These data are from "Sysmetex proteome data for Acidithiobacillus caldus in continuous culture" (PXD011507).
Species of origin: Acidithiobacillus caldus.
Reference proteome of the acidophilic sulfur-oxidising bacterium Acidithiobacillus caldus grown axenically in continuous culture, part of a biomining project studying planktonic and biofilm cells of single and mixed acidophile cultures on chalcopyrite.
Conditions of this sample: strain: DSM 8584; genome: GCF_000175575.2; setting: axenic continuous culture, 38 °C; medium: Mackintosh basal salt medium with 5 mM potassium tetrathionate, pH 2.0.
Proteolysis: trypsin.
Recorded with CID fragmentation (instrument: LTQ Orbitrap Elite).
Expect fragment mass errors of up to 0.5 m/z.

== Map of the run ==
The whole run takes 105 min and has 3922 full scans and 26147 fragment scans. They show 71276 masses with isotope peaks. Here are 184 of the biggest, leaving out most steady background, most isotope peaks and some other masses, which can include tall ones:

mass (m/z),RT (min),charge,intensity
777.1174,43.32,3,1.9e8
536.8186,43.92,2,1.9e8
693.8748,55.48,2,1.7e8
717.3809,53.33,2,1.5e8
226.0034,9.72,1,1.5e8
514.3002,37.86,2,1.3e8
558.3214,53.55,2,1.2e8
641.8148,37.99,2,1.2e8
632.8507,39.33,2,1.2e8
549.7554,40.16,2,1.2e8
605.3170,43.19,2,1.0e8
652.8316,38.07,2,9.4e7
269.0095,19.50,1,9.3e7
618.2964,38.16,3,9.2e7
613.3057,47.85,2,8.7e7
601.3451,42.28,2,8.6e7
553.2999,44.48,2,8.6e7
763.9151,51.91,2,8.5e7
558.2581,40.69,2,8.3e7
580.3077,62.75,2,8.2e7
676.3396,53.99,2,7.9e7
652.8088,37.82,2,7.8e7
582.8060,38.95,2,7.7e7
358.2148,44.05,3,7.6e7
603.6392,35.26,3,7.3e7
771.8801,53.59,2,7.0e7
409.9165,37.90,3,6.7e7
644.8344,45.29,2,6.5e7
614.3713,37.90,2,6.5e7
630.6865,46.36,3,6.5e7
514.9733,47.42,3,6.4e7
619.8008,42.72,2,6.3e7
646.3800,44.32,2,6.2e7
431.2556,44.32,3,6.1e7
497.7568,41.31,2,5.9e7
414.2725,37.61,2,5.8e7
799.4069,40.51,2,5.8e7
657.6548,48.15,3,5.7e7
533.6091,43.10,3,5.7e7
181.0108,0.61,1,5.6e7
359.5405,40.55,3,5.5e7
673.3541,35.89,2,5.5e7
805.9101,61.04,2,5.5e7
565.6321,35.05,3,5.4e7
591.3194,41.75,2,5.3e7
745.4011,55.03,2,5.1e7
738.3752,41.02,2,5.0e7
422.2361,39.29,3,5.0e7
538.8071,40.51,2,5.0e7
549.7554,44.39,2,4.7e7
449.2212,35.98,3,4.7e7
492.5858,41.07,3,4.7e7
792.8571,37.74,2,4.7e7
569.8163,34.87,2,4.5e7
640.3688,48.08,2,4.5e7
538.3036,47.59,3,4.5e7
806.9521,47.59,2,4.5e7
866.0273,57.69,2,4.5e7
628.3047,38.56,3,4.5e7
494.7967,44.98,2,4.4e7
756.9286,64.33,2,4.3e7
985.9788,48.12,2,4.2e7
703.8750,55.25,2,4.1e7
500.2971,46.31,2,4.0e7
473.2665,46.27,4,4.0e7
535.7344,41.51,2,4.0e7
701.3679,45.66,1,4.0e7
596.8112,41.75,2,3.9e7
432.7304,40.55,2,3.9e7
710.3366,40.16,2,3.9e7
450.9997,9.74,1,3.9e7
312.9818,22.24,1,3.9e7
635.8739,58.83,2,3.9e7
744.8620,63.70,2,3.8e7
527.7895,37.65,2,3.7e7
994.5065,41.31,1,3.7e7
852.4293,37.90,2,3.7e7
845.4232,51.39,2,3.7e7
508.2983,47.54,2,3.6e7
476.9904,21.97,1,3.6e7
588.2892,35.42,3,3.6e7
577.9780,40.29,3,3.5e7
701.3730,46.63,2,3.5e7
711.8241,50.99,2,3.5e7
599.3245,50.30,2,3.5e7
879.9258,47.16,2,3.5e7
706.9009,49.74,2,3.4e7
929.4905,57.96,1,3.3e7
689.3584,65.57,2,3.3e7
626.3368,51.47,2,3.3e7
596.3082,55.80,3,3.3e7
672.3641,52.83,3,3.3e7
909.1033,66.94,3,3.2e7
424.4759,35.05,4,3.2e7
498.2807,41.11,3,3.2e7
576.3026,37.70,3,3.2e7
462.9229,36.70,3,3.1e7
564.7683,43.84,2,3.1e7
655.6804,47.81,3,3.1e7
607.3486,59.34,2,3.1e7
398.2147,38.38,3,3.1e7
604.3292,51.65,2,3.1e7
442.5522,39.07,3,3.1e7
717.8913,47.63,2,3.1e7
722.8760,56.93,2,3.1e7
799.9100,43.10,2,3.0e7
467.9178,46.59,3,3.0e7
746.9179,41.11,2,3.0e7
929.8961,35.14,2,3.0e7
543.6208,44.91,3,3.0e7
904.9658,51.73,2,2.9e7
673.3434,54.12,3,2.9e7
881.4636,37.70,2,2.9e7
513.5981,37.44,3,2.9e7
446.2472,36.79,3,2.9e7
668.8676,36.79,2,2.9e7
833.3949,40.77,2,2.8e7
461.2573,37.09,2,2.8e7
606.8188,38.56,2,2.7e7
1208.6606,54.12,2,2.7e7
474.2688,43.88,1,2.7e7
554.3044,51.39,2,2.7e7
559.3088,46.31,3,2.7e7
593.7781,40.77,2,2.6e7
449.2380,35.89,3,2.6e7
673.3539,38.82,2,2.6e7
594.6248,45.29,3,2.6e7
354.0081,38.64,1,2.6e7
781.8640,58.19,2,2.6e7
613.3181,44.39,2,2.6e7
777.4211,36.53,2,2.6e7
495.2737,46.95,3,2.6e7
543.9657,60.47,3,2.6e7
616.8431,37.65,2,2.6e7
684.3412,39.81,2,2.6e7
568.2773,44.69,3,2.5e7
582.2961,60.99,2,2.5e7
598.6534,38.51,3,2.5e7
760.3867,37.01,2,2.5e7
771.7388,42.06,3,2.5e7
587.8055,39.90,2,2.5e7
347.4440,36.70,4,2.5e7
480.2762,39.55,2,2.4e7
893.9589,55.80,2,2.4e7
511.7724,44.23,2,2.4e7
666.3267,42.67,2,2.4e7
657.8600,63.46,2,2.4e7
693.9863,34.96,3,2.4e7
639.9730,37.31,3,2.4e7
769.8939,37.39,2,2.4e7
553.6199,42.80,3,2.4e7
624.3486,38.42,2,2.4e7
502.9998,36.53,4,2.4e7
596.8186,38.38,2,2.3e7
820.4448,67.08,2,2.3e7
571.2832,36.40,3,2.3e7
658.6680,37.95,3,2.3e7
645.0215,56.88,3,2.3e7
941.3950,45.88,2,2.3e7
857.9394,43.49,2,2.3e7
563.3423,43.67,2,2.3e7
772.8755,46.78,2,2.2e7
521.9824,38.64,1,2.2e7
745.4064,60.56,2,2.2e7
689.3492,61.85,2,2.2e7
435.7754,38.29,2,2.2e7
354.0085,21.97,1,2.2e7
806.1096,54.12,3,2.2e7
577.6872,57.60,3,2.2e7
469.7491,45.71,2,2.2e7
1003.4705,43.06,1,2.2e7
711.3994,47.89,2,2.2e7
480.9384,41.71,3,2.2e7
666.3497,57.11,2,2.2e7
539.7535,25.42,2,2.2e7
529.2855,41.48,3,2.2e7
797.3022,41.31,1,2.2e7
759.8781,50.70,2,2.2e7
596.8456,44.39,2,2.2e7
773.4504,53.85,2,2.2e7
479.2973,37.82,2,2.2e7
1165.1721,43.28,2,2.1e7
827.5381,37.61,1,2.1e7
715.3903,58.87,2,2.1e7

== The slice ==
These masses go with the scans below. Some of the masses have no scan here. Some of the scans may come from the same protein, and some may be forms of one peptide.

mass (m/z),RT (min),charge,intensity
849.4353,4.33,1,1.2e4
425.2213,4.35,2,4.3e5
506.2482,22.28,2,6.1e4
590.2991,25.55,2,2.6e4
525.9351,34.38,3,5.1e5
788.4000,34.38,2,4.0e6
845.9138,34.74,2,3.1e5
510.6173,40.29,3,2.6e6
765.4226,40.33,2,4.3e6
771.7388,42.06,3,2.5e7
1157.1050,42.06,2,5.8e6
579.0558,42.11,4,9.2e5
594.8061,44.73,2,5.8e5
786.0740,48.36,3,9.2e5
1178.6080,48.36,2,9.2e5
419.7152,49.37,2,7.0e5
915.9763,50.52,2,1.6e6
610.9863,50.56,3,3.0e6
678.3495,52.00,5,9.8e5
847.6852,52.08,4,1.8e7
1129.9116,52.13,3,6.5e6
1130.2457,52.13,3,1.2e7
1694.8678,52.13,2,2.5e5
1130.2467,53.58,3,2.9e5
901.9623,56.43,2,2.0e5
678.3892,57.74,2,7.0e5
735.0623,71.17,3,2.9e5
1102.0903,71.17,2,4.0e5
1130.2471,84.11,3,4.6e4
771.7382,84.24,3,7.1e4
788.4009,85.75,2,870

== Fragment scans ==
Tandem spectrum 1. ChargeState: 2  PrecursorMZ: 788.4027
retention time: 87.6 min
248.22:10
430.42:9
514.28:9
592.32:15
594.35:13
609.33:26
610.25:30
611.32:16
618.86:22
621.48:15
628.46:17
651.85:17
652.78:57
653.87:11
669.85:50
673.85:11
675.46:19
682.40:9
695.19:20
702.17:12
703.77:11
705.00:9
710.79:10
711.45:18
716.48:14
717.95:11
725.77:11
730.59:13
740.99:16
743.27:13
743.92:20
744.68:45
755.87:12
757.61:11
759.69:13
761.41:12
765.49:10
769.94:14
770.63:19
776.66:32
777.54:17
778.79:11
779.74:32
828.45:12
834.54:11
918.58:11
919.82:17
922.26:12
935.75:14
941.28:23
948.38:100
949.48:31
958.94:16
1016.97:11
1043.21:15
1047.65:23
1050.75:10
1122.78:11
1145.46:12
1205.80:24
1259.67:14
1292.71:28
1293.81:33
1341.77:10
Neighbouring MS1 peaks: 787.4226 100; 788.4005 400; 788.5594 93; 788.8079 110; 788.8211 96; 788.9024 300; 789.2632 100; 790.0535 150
Explained peaks: 675.46 y6, 776.66 y7 +T, 1047.65 y10 +VTA, 1205.80 y12 +GT, 1292.71 y13 +S, 628.46 b7, 1259.67 b13, 711.45 b8-H2O, 1341.77 b14-NH3, 779.74 p-H2O(2+), 777.54 y7 M+1
Leading candidate: SPVSGTVTATNEDVAK
ID confidence: 0.99
Alternatives: none

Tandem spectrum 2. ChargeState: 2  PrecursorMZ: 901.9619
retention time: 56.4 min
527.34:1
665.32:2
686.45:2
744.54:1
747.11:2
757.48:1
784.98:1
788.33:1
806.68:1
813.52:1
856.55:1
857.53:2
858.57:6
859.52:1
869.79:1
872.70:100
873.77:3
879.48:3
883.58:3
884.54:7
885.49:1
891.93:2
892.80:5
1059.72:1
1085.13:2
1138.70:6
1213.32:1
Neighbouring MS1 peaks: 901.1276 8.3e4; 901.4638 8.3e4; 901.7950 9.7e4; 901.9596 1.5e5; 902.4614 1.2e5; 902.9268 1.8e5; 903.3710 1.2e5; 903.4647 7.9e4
Explained peaks: 1138.70 y12
Leading candidate: ALEYGMPPTAGVGLGVDR
ID confidence: 0.60
Alternatives: none

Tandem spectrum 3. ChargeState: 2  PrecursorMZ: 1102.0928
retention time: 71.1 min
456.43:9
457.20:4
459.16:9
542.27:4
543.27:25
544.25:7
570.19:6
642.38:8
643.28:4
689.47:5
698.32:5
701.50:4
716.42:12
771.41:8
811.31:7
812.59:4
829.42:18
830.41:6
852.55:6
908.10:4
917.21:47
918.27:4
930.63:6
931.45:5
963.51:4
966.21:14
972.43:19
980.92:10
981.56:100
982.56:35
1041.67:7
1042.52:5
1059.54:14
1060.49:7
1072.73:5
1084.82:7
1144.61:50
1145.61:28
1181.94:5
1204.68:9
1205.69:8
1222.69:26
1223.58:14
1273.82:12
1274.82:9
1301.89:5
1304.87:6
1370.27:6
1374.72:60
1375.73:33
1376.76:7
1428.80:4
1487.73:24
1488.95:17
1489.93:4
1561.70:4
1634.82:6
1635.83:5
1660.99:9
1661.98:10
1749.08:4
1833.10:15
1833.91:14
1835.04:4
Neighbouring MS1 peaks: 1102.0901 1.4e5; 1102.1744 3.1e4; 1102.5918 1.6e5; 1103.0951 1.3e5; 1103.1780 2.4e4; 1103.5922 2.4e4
Explained peaks: 456.43 y4, 543.27 y5 +S, 642.38 y6 +V, 771.41 y7 +E, 981.56 y9 +PL, 1144.61 y10 +Y, 1273.82 y11 +E, 1374.72 y12 +T, 1487.73 y13 +I, 1634.82 y14 +F, 1833.10 y16 +PT, 917.21 y16(2+), 980.92 y17(2+) +Q, 716.42 b6, 829.42 b7 +I, 930.63 b8 +T, 1059.54 b9 +E, 1222.69 b10 +Y, 1561.70 b13 +PLE, 1660.99 b14 +V, 963.51 y9-H2O, 698.32 b6-H2O, 811.31 b7-H2O, 812.59 b7-NH3, 1041.67 b9-H2O, 1204.68 b10-H2O, 544.25 y5 M+1, 643.28 y6 M+1, 830.41 b7 M+1, 982.56 y9 M+1, 1060.49 b9 M+1, 1145.61 y10 M+1, 1223.58 b10 M+1, 1274.82 y11 M+1, 1375.73 y12 M+1, 1635.83 y14 M+1, 1661.98 b14 M+1, 1833.91 y16 M+1
Leading candidate: LEQPTFITEYPLEVSPLAR
ID confidence: 0.99
Alternatives: none

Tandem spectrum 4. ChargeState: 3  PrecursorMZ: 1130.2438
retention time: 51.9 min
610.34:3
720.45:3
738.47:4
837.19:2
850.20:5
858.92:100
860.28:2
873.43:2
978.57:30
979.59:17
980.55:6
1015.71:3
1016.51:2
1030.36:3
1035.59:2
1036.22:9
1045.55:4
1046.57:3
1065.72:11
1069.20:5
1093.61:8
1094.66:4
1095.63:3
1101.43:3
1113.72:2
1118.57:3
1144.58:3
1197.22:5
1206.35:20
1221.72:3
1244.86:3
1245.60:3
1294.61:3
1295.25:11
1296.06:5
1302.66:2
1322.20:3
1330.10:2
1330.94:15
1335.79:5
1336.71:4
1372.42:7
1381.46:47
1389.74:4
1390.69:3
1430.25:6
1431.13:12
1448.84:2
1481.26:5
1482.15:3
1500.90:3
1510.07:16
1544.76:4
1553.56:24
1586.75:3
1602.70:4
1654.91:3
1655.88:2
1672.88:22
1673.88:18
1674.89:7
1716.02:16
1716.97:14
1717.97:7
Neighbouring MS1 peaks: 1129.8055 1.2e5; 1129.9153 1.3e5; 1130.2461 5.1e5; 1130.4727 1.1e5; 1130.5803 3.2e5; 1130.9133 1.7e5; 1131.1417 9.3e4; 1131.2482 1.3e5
Explained peaks: 978.57 y9, 1093.61 y10 +D, 1221.72 y11 +K, 858.92 y16(2+), 1065.72 y20(2+), 1244.86 y23(2+) +NED, 1295.25 y24(2+) +T, 1330.94 y25(2+) +A, 1381.46 y26(2+) +T, 1431.13 y27(2+) +V, 1481.26 y28(2+) +T, 1510.07 y29(2+) +G, 1553.56 y30(2+) +S, 1036.22 y30(3+), 1015.71 b11, 1144.58 b12 +E, 1672.88 b17, 1206.35 b24(2+), 610.34 b7-H2O, 979.59 y9 M+1, 1094.66 y10 M+1, 1673.88 b17 M+1
Leading candidate: SPVSGTVTATNEDVAKDPGLIN[Deamidated]KDPYGSGWIAK
ID confidence: 0.80
Alternatives: none

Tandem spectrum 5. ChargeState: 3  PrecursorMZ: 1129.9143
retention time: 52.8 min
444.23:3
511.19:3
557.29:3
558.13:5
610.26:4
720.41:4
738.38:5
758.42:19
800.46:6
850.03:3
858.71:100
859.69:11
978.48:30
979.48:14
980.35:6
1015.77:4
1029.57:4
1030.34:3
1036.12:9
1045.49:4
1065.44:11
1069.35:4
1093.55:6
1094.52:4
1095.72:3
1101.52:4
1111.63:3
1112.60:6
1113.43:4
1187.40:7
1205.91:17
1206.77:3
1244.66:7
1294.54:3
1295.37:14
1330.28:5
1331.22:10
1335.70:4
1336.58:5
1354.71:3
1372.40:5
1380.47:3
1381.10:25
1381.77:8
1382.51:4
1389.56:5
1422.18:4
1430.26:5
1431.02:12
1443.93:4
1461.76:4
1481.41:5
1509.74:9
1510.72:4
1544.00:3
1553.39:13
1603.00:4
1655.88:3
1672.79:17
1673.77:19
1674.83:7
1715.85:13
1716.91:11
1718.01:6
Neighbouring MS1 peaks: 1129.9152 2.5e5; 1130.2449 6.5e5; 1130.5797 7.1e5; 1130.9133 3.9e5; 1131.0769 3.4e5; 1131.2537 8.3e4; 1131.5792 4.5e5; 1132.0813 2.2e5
Explained peaks: 978.48 y9, 1093.55 y10 +D, 1715.85 y16, 858.71 y16(2+), 1015.77 y19(2+) +AKD, 1065.44 y20(2+) +V, 1330.28 y25(2+), 1381.10 y26(2+) +T, 1430.26 y27(2+) +V, 1509.74 y29(2+) +GT, 800.46 b9, 1672.79 b17, 1205.91 b24(2+), 557.29 y5-NH3, 511.19 b6-H2O, 979.48 y9 M+1, 1094.52 y10 M+1, 1673.77 b17 M+1, 1716.91 y16 M+1
Leading candidate: SPVSGTVTATNEDVAKDPGLINKDPYGSGWIAK
ID confidence: 0.90
Alternatives: none

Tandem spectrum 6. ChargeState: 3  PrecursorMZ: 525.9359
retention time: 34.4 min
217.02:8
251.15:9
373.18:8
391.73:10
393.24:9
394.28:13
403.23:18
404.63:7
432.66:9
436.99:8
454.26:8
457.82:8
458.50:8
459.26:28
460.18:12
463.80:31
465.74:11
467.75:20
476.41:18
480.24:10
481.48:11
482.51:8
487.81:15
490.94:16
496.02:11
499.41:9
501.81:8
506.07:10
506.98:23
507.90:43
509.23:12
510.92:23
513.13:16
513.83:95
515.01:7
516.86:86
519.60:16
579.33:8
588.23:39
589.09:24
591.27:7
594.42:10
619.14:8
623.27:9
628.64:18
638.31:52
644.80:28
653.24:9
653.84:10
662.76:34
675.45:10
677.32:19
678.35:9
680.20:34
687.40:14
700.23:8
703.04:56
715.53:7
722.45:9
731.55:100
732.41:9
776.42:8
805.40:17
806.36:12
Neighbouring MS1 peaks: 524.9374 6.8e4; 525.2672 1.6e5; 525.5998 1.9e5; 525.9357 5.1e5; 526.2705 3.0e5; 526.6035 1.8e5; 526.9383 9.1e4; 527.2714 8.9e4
Explained peaks: 675.45 y6, 776.42 y7 +T, 680.20 b14(2+), 715.53 b15(2+) +A
Leading candidate: SPVSGTVTATNEDVAK
ID confidence: 0.90
Alternatives: none

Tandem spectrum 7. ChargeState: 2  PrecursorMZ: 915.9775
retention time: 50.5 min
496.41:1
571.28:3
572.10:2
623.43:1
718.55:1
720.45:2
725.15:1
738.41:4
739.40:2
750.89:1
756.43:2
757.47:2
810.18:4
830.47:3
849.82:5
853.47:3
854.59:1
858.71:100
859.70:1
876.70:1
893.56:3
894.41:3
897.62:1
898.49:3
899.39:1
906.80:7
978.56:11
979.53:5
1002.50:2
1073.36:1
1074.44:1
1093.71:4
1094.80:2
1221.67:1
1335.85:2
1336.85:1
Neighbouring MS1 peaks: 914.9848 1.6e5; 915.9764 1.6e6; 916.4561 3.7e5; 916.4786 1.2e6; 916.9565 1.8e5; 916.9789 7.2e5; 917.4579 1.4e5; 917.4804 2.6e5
Compared with scan 5, this peptide measures about 1556.78 Da lighter. Shared peaks include that scan's y9, y10 and y16(2+).
Explained peaks: 978.56 y9, 1093.71 y10 +D, 1335.85 y12 +NK, 810.18 y15(2+) +GLI, 858.71 y16(2+) +P, 738.41 b7, 853.47 b8 +D, 720.45 b7-H2O, 739.40 b7 M+1, 854.59 b8 M+1, 979.53 y9 M+1, 1094.80 y10 M+1, 1336.85 y12 M+1
Leading candidate: DPGLINKDPYGSGWIAK
ID confidence: 0.99
Alternatives: none

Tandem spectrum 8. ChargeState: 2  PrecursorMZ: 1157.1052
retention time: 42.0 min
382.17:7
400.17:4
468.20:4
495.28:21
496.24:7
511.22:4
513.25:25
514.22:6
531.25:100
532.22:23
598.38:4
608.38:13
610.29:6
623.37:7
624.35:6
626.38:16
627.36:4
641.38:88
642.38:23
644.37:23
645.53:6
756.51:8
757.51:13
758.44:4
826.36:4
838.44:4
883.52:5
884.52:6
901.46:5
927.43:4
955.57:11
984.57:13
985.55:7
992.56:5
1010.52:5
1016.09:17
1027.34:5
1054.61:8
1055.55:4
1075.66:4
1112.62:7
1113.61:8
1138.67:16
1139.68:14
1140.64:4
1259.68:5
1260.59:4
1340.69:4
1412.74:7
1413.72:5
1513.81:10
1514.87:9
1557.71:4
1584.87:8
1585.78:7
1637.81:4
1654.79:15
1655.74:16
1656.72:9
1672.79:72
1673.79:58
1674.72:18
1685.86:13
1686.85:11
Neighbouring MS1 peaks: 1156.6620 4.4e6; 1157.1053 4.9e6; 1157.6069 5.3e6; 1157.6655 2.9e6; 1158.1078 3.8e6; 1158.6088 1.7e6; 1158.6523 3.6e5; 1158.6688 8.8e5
Explained peaks: 641.38 y6, 756.51 y7 +D, 884.52 y8 +K, 955.57 y9 +A, 1054.61 y10 +V, 1513.81 y14, 757.51 y14(2+), 1584.87 y15 +A, 1685.86 y16 +T, 1113.61 y22(2+), 901.46 b10, 1259.68 b13 +NED, 1557.71 b16 +VAK, 1672.79 b17 +D, 623.37 y6-H2O, 511.22 b6-H2O, 610.29 b7-H2O, 883.52 b10-H2O, 1340.69 b14-H2O, 1654.79 b17-H2O, 400.17 a5, 642.38 y6 M+1, 1055.55 y10 M+1, 1260.59 b13 M+1, 1514.87 y14 M+1, 1585.78 y15 M+1, 1673.79 b17 M+1, 1686.85 y16 M+1
Leading candidate: SPVSGTVTATNEDVAKDPGLINK
ID confidence: 0.99
Alternatives: none

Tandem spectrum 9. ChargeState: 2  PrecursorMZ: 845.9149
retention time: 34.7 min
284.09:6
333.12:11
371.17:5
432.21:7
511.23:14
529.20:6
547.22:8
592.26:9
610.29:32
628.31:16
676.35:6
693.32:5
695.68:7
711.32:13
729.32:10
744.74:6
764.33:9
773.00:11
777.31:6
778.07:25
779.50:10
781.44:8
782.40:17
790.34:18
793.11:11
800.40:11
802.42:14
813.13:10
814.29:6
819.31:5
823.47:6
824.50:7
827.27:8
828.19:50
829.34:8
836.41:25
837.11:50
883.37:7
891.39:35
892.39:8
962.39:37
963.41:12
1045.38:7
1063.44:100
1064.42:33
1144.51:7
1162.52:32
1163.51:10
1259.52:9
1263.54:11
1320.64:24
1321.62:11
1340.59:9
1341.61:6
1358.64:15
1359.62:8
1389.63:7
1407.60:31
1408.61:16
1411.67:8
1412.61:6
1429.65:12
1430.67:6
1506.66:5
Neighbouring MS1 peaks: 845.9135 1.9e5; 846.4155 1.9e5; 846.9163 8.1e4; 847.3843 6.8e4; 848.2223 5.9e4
Against scan 1, the neutral mass is about 115.02 Da heavier. Recurring here: that scan's b7 and b13. Shifted by that mass: that scan's y6 to 790.34 (y7 here), y7 to 891.39 (y8 here), y10 to 1162.52 (y11 here), y12 to 1320.64 (y13 here), y13 to 1407.60 (y14 here).
Explained peaks: 333.12 y3 +AKD, 432.21 y4 +V, 547.22 y5 +D, 676.35 y6 +E, 790.34 y7 +N, 891.39 y8 +T, 962.39 y9 +A, 1063.44 y10 +T, 1162.52 y11 +V, 1263.54 y12 +T, 1320.64 y13 +G, 1407.60 y14 +S, 1506.66 y15 +V, 802.42 y16(2+) +P, 284.09 b3 +SPV, 371.17 b4 +S, 628.31 b7 +GTV, 729.32 b8 +T, 800.40 b9 +A, 1259.52 b13, 1358.64 b14 +V, 1429.65 b15 +A, 779.50 b16(2+) +K, 1045.38 y10-H2O, 1389.63 y14-H2O, 511.23 b6-H2O, 610.29 b7-H2O, 711.32 b8-H2O, 782.40 b9-H2O, 883.37 b10-H2O, 1340.59 b14-H2O, 1411.67 b15-H2O, 837.11 p-H2O(2+), 892.39 y8 M+1, 963.41 y9 M+1, 1064.42 y10 M+1, 1163.51 y11 M+1, 1321.62 y13 M+1, 1359.62 b14 M+1, 1408.61 y14 M+1, 1430.67 b15 M+1
Leading candidate: SPVSGTVTATNEDVAKD
ID confidence: 0.99
Alternatives: none

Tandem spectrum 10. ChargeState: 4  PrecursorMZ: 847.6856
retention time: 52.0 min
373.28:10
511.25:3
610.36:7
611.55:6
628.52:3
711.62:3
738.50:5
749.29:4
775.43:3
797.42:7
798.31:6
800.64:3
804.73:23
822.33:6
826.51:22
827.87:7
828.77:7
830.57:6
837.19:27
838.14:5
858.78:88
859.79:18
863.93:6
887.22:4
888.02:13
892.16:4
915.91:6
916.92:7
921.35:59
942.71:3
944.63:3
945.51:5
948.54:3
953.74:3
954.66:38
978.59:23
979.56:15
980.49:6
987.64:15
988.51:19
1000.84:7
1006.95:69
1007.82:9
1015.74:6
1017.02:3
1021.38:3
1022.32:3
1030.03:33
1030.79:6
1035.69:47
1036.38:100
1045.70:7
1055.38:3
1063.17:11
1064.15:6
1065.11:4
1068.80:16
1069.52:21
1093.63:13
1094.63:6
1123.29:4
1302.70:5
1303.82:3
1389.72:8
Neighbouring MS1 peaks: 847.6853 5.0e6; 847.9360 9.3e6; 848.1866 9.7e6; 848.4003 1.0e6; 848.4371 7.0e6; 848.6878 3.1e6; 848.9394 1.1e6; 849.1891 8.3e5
The same neutral mass as scan 5, at another charge. Recurring here: scan 5's y9, y10 and y16(2+).
Explained peaks: 978.59 y9, 1093.63 y10 +D, 858.78 y16(2+), 915.91 y17(2+) +D, 1035.69 y30(3+), 1068.80 y31(3+) +V, 628.52 b7, 837.19 b17(2+), 511.25 b6-H2O, 610.36 b7-H2O, 987.64 y28(3+) or a11, 979.56 y9 M+1, 1094.63 y10 M+1
Leading candidate: SPVSGTVTATNEDVAKDPGLINKDPYGSGWIAK
ID confidence: 0.99
Alternatives: none

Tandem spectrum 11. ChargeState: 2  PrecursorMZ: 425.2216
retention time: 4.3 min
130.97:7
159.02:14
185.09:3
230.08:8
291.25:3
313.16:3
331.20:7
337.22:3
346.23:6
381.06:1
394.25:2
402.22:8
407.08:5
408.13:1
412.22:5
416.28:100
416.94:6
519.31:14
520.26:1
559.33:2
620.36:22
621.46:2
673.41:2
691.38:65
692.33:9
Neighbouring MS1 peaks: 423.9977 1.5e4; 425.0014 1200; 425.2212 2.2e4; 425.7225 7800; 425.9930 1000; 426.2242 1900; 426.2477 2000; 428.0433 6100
Explained peaks: 291.25 y3 +SGK, 519.31 y5 +VE, 620.36 y6 +T, 691.38 y7 +A, 346.23 y7(2+), 159.02 b2 +SA, 230.08 b3 +A, 331.20 b4 +T, 559.33 b6 +VE, 673.41 y7-H2O, 337.22 y7-H2O(2+), 313.16 b4-H2O, 412.22 b5-H2O, 130.97 a2, 402.22 y4-H2O or a5, 416.28 p-H2O(2+), 520.26 y5 M+1, 621.46 y6 M+1, 692.33 y7 M+1
Leading candidate: SAATVESGK
ID confidence: 0.99
Alternatives: none

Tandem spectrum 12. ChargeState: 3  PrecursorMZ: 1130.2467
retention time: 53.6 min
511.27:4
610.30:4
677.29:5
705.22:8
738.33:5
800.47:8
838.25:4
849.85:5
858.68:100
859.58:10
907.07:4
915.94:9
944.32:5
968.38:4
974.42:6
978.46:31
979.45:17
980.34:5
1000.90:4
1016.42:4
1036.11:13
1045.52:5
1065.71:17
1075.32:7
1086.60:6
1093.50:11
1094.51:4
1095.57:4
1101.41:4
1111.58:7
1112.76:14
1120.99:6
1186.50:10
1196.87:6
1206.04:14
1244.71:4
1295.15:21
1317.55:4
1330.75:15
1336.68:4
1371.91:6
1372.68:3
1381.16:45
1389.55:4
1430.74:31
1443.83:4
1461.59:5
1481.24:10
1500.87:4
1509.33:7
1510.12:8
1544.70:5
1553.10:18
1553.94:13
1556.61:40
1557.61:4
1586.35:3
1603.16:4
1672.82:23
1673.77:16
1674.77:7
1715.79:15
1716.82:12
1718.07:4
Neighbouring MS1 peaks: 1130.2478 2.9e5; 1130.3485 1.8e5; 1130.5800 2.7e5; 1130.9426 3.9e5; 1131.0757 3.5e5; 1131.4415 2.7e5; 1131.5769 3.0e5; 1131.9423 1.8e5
Against scan 5, this peptide measures about 1.00 Da heavier. The peaks in common include that scan's y9, y10, y16(2+), y20(2+), y25(2+), y26(2+), y27(2+) and y29(2+).
Explained peaks: 978.46 y9, 1093.50 y10 +D, 1336.68 y12 +N[Deamidated]K, 858.68 y16(2+), 1065.71 y20(2+), 1244.71 y23(2+) +NED, 1295.15 y24(2+) +T, 1330.75 y25(2+) +A, 1381.16 y26(2+) +T, 1430.74 y27(2+) +V, 1481.24 y28(2+) +T, 1510.12 y29(2+) +G, 1553.10 y30(2+) +S, 1036.11 y30(3+), 800.47 b9, 1672.82 b17, 1206.04 b24(2+), 1586.35 b31(2+), 511.27 b6-H2O, 610.30 b7-H2O, 979.45 y9 M+1, 1094.51 y10 M+1, 1673.77 b17 M+1
Leading candidate: SPVSGTVTATNEDVAKDPGLIN[Deamidated]KDPYGSGWIAK
ID confidence: 0.85
Alternatives: none

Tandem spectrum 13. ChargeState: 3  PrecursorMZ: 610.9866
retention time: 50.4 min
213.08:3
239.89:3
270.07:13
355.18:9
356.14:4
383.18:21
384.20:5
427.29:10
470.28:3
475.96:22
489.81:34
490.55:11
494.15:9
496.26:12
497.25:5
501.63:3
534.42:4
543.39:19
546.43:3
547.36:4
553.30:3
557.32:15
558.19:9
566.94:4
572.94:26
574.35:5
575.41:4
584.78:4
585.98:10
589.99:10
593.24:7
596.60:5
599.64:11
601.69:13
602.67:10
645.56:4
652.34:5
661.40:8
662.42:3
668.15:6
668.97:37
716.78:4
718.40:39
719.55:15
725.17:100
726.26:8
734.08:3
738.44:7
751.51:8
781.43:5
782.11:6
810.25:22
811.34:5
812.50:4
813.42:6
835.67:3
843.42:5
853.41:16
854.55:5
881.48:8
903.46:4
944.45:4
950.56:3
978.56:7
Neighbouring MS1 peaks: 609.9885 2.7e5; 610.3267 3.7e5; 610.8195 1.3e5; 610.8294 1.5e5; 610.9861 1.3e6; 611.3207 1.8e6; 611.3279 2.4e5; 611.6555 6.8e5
Same neutral mass as scan 7, at another charge and at about the same time. Recurring here: scan 7's b7, b8, y9 and y15(2+).
Explained peaks: 574.35 y5, 661.40 y6 +S, 718.40 y7 +G, 881.48 y8 +Y, 978.56 y9 +P, 489.81 y9(2+), 547.36 y10(2+) +D, 725.17 y13(2+) +INK, 781.43 y14(2+) +L, 810.25 y15(2+) +G, 572.94 y16(3+) +P, 213.08 b2 +DP, 270.07 b3 +G, 383.18 b4 +L, 496.26 b5 +I, 738.44 b7 +NK, 853.41 b8 +D, 427.29 b8(2+), 950.56 b9 +P, 475.96 b9(2+), 585.98 b11(2+) +YG, 593.24 b6-NH3, 355.18 a4, 557.32 b10(2+) or y5-NH3, 384.20 b4 M+1, 497.25 b5 M+1, 662.42 y6 M+1, 719.55 y7 M+1, 854.55 b8 M+1
Leading candidate: DPGLINKDPYGSGWIAK
ID confidence: 0.99
Alternatives: none

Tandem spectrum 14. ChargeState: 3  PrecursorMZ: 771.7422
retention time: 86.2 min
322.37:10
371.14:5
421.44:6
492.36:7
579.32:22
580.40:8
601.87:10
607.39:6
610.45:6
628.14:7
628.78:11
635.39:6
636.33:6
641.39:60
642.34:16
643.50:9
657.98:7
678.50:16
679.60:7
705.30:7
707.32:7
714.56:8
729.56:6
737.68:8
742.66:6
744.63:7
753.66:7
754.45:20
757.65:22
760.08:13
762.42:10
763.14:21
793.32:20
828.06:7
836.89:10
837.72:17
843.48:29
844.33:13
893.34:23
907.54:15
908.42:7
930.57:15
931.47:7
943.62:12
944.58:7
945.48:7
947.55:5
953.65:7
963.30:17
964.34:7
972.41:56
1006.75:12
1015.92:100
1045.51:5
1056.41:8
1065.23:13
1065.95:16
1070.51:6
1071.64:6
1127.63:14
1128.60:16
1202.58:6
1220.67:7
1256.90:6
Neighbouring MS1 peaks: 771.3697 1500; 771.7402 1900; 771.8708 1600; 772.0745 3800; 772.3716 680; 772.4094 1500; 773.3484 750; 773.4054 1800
Against scan 5, the neutral mass is about 1074.52 Da lighter. Shifted by that mass, divided by the ion's charge: scan 5's y25(2+) to 793.32 (y15(2+) here), y27(2+) to 893.34 (y17(2+) here), y29(2+) to 972.41 (y19(2+) here).
Explained peaks: 757.65 y14(2+), 793.32 y15(2+) +A, 893.34 y17(2+) +VT, 943.62 y18(2+) +T, 972.41 y19(2+) +G, 1065.23 y21(2+) +VS, 628.78 b7, 729.56 b8 +T, 963.30 y19-H2O(2+), 1056.41 y21-H2O(2+), 1015.92 y20(2+) or b11
Leading candidate: SPVSGTVTATNEDVAKDPGLINK
ID confidence: 0.90
Alternatives: none

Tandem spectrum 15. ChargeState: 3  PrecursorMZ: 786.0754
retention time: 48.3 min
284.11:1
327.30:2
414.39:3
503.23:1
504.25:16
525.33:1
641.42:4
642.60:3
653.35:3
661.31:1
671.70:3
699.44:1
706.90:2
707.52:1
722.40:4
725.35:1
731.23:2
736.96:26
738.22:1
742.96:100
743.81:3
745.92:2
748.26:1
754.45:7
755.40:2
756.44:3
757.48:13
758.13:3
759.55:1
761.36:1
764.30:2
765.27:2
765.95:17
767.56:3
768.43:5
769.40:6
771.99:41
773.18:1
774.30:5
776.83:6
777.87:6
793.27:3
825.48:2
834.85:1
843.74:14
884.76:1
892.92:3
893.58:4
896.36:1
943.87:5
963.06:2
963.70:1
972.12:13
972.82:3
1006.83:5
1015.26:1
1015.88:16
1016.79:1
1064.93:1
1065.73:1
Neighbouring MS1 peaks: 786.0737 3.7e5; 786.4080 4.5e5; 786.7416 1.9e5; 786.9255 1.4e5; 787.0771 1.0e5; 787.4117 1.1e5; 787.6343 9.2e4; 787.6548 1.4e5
Compared with scan 14, the neutral mass is about 43.00 Da heavier. Recurring here: that scan's y14(2+), y15(2+), y17(2+), y18(2+) and y19(2+).
Explained peaks: 641.42 y6, 756.44 y7 +D, 757.48 y14(2+), 793.27 y15(2+) +A, 843.74 y16(2+) +T, 892.92 y17(2+) +V, 943.87 y18(2+) +T, 972.12 y19(2+) +G, 1015.88 y20(2+) +S, 742.96 y22(3+) +PV, 414.39 b4, 736.96 b15(2+), 653.35 b7-H2O, 754.45 b8-H2O, 755.40 b8-H2O M+1
Leading candidate: [Carbamyl]-SPVSGTVTATNEDVAKDPGLINK
ID confidence: 0.85
Alternatives: none

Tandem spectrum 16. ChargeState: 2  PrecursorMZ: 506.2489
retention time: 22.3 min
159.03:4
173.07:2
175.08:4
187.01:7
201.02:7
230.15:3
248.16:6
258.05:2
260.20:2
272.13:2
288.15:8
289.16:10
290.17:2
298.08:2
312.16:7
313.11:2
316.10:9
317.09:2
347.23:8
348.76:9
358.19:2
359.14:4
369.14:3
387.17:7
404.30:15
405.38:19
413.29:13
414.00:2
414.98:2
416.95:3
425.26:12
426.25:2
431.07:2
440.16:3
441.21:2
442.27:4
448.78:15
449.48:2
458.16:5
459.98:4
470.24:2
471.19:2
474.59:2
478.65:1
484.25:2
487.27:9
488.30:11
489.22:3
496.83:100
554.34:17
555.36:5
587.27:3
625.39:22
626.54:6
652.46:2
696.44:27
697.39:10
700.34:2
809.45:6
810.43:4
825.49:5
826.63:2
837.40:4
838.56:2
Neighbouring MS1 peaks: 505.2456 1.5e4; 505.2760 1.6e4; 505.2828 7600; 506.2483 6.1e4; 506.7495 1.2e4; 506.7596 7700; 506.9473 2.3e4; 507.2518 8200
Explained peaks: 175.08 y1 +R, 312.16 y2 +H, 425.26 y3 +L, 554.34 y4 +E, 625.39 y5 +A, 696.44 y6 +A, 348.76 y6(2+), 825.49 y7 +E, 413.29 y7(2+), 448.78 y8(2+) +A, 187.01 b2 +DA, 316.10 b3 +E, 387.17 b4 +A, 458.16 b5 +A, 587.27 b6 +E, 700.34 b7 +L, 837.40 b8 +H, 404.30 y7-H2O(2+), 369.14 b4-H2O, 440.16 b5-H2O, 159.03 a2, 288.15 a3, 359.14 a4, 496.83 p-H2O(2+), 426.25 y3 M+1, 555.36 y4 M+1, 626.54 y5 M+1, 697.39 y6 M+1, 826.63 y7 M+1, 838.56 b8 M+1
Leading candidate: DAEAAELHR
ID confidence: 0.99
Alternatives: none

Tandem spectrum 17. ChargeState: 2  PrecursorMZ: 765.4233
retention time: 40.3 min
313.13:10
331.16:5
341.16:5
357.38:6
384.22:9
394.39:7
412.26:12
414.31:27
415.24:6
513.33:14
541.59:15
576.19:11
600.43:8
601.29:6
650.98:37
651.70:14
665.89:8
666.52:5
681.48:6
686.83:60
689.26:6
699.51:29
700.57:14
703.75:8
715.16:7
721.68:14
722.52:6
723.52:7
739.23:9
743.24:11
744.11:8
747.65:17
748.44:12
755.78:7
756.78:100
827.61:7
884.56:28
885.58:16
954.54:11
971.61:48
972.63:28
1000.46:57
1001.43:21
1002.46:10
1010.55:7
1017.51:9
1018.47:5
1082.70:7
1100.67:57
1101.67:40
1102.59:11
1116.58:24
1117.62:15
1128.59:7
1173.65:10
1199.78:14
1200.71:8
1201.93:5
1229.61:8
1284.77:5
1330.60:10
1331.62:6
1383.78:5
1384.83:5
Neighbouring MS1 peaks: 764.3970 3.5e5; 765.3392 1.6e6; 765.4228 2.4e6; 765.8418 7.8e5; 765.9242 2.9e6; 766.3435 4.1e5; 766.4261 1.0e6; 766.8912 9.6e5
Against scan 11, this peptide measures about 680.40 Da heavier. Recurring here: that scan's b4. Shifted by that mass, divided by the ion's charge: that scan's y3 to 971.61 (y9 here), y5 to 1199.78 (y11 here), y7(2+) to 686.83 (y13(2+) here).
Explained peaks: 357.38 y3 +PLK, 414.31 y4 +G, 513.33 y5 +V, 699.51 y6 +W, 827.61 y7 +K, 884.56 y8 +G, 971.61 y9 +S, 1100.67 y10 +E, 1199.78 y11 +V, 600.43 y11(2+), 650.98 y12(2+) +T, 686.83 y13(2+) +A, 331.16 b4, 1017.51 b10, 1116.58 b11 +V, 1173.65 b12 +G, 1383.78 b14 +PL, 681.48 y6-H2O, 954.54 y9-NH3, 1082.70 y10-H2O, 313.13 b4-H2O, 412.26 b5-H2O, 1000.46 b10-NH3, 756.78 p-H2O(2+), 415.24 y4 M+1, 700.57 y6 M+1, 885.58 y8 M+1, 972.63 y9 M+1, 1001.43 b10-NH3 M+1, 1018.47 b10 M+1, 1101.67 y10 M+1, 1117.62 b11 M+1, 1200.71 y11 M+1, 1384.83 b14 M+1
Leading candidate: SAATVESGKWVGPLK
ID confidence: 0.99
Alternatives: none

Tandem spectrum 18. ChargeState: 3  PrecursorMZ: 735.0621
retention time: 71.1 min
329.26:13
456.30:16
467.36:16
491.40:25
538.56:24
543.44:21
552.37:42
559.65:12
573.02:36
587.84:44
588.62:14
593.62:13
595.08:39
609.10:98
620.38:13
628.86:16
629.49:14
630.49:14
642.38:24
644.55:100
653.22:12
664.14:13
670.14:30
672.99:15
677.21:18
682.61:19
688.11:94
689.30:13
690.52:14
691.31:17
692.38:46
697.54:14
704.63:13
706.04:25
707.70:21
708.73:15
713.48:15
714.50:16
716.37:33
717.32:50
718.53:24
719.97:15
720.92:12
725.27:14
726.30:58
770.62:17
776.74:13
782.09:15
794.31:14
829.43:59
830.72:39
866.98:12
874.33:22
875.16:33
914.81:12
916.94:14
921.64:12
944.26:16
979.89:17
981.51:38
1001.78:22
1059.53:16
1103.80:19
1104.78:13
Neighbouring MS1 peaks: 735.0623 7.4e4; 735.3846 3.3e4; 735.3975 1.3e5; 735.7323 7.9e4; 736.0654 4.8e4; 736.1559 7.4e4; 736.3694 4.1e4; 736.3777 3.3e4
The same neutral mass as scan 3, in a different charge state and at about the same time. Shared peaks include that scan's b6, b7, b9, y4, y5, y6 and y16(2+).
Explained peaks: 456.30 y4, 543.44 y5 +S, 642.38 y6 +V, 491.40 y9(2+) +PLE, 573.02 y10(2+) +Y, 688.11 y12(2+) +TE, 916.94 y16(2+), 716.37 b6, 829.43 b7 +I, 1059.53 b9 +TE, 717.32 b12(2+) +YPL, 830.72 b14(2+) +EV, 981.51 y9 or y17(2+)
Leading candidate: LEQPTFITEYPLEVSPLAR
ID confidence: 0.90
Alternatives: none

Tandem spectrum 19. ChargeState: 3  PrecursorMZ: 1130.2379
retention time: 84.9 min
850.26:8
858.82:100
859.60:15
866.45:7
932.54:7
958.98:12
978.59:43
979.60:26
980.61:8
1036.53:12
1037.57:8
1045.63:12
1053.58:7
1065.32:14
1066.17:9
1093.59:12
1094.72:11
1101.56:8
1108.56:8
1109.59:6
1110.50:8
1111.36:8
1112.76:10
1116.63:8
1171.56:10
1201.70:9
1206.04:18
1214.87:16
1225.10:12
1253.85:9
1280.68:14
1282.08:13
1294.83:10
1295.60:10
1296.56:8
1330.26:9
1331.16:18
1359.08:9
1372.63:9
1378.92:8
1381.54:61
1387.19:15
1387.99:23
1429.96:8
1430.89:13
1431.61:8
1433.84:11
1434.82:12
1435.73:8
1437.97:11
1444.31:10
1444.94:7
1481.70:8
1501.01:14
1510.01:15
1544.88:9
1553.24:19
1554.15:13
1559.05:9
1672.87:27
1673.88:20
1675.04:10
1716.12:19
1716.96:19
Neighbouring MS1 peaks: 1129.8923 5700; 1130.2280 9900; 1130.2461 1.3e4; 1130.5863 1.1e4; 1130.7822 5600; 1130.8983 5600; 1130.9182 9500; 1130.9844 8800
The same precursor as scan 12, but 31 min later. Recurring here: scan 12's y9, y10, y16(2+), y26(2+), y27(2+), y28(2+), y29(2+) and y30(2+).
Explained peaks: 978.59 y9, 1093.59 y10 +D, 858.82 y16(2+), 1381.54 y26(2+), 1430.89 y27(2+) +V, 1481.70 y28(2+) +T, 1510.01 y29(2+) +G, 1553.24 y30(2+) +S, 1101.56 y32(3+) +PV, 1429.96 b15, 1672.87 b17 +KD, 1206.04 b24(2+), 979.60 y9 M+1, 1673.88 b17 M+1
Leading candidate: SPVSGTVTATNEDVAKDPGLIN[Deamidated]KDPYGSGWIAK
ID confidence: 0.75
Alternatives: none

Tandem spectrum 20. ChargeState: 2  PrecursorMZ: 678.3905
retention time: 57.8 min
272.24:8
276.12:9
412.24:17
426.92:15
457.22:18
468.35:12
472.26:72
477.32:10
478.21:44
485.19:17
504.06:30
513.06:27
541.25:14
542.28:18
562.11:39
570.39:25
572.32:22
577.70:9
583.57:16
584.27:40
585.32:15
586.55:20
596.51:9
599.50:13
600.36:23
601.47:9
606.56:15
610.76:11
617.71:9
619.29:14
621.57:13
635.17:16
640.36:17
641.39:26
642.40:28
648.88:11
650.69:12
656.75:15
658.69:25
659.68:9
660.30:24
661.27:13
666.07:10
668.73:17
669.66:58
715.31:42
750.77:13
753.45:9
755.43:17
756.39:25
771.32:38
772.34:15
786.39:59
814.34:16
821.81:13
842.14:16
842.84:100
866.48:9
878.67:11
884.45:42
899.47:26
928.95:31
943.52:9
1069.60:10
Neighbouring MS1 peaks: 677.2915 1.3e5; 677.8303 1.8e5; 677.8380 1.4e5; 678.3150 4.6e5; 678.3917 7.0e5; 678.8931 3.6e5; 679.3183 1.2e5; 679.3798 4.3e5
Explained peaks: 472.26 y4, 600.36 y5 +Q, 715.31 y6 +D, 786.39 y7 +A, 899.47 y8 +L, 572.32 y10(2+) +ML, 457.22 b4, 570.39 b5 +L, 641.39 b6 +A, 756.39 b7 +D, 884.45 b8 +Q, 866.48 b8-H2O, 542.28 a5, 669.66 p-H2O(2+), 601.47 y5 M+1
Leading candidate: LVMLLADQPSIR
ID confidence: 0.99
Alternatives: none

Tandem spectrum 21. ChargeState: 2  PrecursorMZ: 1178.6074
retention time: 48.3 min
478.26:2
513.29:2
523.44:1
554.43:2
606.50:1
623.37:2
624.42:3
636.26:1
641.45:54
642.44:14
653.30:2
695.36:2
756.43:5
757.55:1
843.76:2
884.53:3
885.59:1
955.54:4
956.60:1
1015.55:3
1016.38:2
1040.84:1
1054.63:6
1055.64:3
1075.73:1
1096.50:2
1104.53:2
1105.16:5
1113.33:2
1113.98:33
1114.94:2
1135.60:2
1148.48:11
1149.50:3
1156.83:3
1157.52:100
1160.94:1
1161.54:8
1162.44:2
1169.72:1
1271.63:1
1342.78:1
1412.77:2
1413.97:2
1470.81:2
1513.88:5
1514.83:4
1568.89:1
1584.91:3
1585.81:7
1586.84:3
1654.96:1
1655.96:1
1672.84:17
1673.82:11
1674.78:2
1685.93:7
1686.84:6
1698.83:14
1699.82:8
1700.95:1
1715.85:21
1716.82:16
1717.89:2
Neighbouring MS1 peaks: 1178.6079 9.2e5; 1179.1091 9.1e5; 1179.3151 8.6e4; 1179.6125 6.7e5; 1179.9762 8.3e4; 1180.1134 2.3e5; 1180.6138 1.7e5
The same neutral mass as scan 15, at another charge and at about the same time. The peaks in common include that scan's y6, y7 and y20(2+).
Explained peaks: 641.45 y6, 756.43 y7 +D, 884.53 y8 +K, 955.54 y9 +A, 1054.63 y10 +V, 1412.77 y13 +NED, 1513.88 y14 +T, 1584.91 y15 +A, 1685.93 y16 +T, 1015.55 y20(2+), 1113.98 y22(2+) +PV, 1715.85 b17, 623.37 y6-H2O, 624.42 y6-NH3, 653.30 b7-H2O, 1698.83 b17-NH3, 642.44 y6 M+1, 757.55 y7 M+1, 885.59 y8 M+1, 956.60 y9 M+1, 1055.64 y10 M+1, 1413.97 y13 M+1, 1514.83 y14 M+1, 1686.84 y16 M+1, 1699.82 b17-NH3 M+1, 1716.82 b17 M+1
Leading candidate: [Carbamyl]-SPVSGTVTATNEDVAKDPGLINK
ID confidence: 0.85
Alternatives: none

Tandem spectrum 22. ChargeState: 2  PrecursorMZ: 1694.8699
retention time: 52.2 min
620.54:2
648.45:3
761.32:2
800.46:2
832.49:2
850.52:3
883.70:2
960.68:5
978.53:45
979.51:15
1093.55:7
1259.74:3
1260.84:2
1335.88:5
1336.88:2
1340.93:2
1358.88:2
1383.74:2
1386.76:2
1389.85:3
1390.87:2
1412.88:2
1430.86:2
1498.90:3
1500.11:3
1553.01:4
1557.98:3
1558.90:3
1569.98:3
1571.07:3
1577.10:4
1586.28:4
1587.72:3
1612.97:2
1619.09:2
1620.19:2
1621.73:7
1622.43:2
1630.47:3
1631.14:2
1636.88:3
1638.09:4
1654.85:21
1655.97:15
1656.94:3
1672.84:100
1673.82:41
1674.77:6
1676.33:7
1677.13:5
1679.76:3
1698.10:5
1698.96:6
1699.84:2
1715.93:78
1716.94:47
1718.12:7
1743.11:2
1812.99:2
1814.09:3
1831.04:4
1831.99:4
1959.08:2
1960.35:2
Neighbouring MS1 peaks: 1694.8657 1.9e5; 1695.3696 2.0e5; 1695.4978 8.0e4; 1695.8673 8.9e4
Explained peaks: 978.53 y9, 1093.55 y10 +D, 1715.93 y16, 1831.04 y17 +D, 1959.08 y18 +K, 1553.01 y30(2+), 800.46 b9, 1259.74 b13, 1672.84 b17, 1812.99 y17-H2O, 1654.85 b17-H2O, 979.51 y9 M+1, 1260.84 b13 M+1, 1655.97 b17-H2O M+1, 1673.82 b17 M+1, 1716.94 y16 M+1, 1831.99 y17 M+1
Leading candidate: SPVSGTVTATNEDVAKDPGLINKDPYGSGWIAK with an M+1 precursor
ID confidence: 0.80
Alternatives: SPVSGTVTATNEDVAKDPGLIN[Deamidated]KDPYGSGWIAK (confidence 0.05)
Deamidation and a 13C precursor both add about 1 Da.

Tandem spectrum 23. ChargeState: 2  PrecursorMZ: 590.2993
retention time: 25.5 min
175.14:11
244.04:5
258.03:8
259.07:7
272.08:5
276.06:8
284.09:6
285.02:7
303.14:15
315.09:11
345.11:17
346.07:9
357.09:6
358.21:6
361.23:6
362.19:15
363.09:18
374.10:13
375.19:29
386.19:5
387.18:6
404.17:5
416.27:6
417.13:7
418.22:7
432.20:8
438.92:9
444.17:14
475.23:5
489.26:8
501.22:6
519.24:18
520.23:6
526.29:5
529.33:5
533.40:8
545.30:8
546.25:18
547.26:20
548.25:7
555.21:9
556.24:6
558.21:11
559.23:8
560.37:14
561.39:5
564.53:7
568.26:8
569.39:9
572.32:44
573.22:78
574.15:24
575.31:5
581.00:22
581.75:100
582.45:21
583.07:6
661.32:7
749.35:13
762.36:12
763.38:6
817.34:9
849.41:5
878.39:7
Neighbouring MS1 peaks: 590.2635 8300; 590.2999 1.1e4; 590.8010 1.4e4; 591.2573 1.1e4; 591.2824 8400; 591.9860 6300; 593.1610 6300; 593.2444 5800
Explained peaks: 175.14 y1 +R, 276.06 y2 +T, 363.09 y3 +S, 519.24 y5 +GV, 762.36 y7 +NE, 533.40 y9(2+) +FR, 661.32 b5, 817.34 b7 +GV, 345.11 y3-H2O, 501.22 y5-H2O, 244.04 b2-H2O, 581.75 p-H2O(2+), 520.23 y5 M+1, 763.38 y7 M+1
Leading candidate: NFRNEGVSTR
ID confidence: 0.99
Alternatives: none

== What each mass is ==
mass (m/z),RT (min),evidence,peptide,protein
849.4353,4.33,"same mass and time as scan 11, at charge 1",SAATVESGK,gcvH
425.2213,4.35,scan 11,SAATVESGK,gcvH
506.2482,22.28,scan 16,DAEAAELHR,lysS
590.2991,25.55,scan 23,NFRNEGVSTR,lysS
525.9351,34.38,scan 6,SPVSGTVTATNEDVAK,gcvH
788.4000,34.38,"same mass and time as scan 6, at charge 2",SPVSGTVTATNEDVAK,gcvH
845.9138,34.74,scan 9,SPVSGTVTATNEDVAKD,gcvH
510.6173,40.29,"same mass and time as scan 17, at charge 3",SAATVESGKWVGPLK,gcvH
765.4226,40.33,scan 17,SAATVESGKWVGPLK,gcvH
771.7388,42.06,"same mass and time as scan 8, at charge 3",SPVSGTVTATNEDVAKDPGLINK,gcvH
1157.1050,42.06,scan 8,SPVSGTVTATNEDVAKDPGLINK,gcvH
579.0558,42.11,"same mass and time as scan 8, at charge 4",SPVSGTVTATNEDVAKDPGLINK,gcvH
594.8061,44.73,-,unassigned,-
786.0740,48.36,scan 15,[Carbamyl]-SPVSGTVTATNEDVAKDPGLINK,gcvH
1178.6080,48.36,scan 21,[Carbamyl]-SPVSGTVTATNEDVAKDPGLINK,gcvH
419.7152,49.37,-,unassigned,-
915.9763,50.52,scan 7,DPGLINKDPYGSGWIAK,gcvH
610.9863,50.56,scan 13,DPGLINKDPYGSGWIAK,gcvH
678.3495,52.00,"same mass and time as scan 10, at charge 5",SPVSGTVTATNEDVAKDPGLINKDPYGSGWIAK,gcvH
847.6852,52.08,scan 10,SPVSGTVTATNEDVAKDPGLINKDPYGSGWIAK,gcvH
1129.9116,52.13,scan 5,SPVSGTVTATNEDVAKDPGLINKDPYGSGWIAK,gcvH
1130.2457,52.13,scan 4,SPVSGTVTATNEDVAKDPGLIN[Deamidated]KDPYGSGWIAK (uncertain),"gcvH, if the peptide is right"
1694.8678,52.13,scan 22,SPVSGTVTATNEDVAKDPGLINKDPYGSGWIAK with an M+1 precursor (uncertain),gcvH
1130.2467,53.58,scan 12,SPVSGTVTATNEDVAKDPGLIN[Deamidated]KDPYGSGWIAK,gcvH
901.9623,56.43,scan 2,ALEYGMPPTAGVGLGVDR (uncertain),"lysS, if the peptide is right"
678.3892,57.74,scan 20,LVMLLADQPSIR,lysS
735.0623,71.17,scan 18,LEQPTFITEYPLEVSPLAR,lysS
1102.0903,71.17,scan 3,LEQPTFITEYPLEVSPLAR,lysS
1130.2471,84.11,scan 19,SPVSGTVTATNEDVAKDPGLIN[Deamidated]KDPYGSGWIAK (uncertain),"gcvH, if the peptide is right"
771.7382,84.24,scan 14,SPVSGTVTATNEDVAKDPGLINK,gcvH
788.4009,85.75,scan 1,SPVSGTVTATNEDVAK,gcvH

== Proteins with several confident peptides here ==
- Scans 1, 5, 6, 7, 8, 9, 10, 11, 12, 13, 14, 15, 17, 21 and 22: 7 peptides of Glycine cleavage system H protein (gcvH, A0A1E7YQA6). These scans cover residues 50-97 of its 132 residues. Scans 4 and 19 may belong here too.
- Scans 3, 16, 18, 20 and 23: 4 peptides of Lysine--tRNA ligase (lysS, A0A1E7YSX5). These scans cover residues 25-33, 242-251, 365-383 and 463-474 of its 487 residues. Scan 2 may belong here too.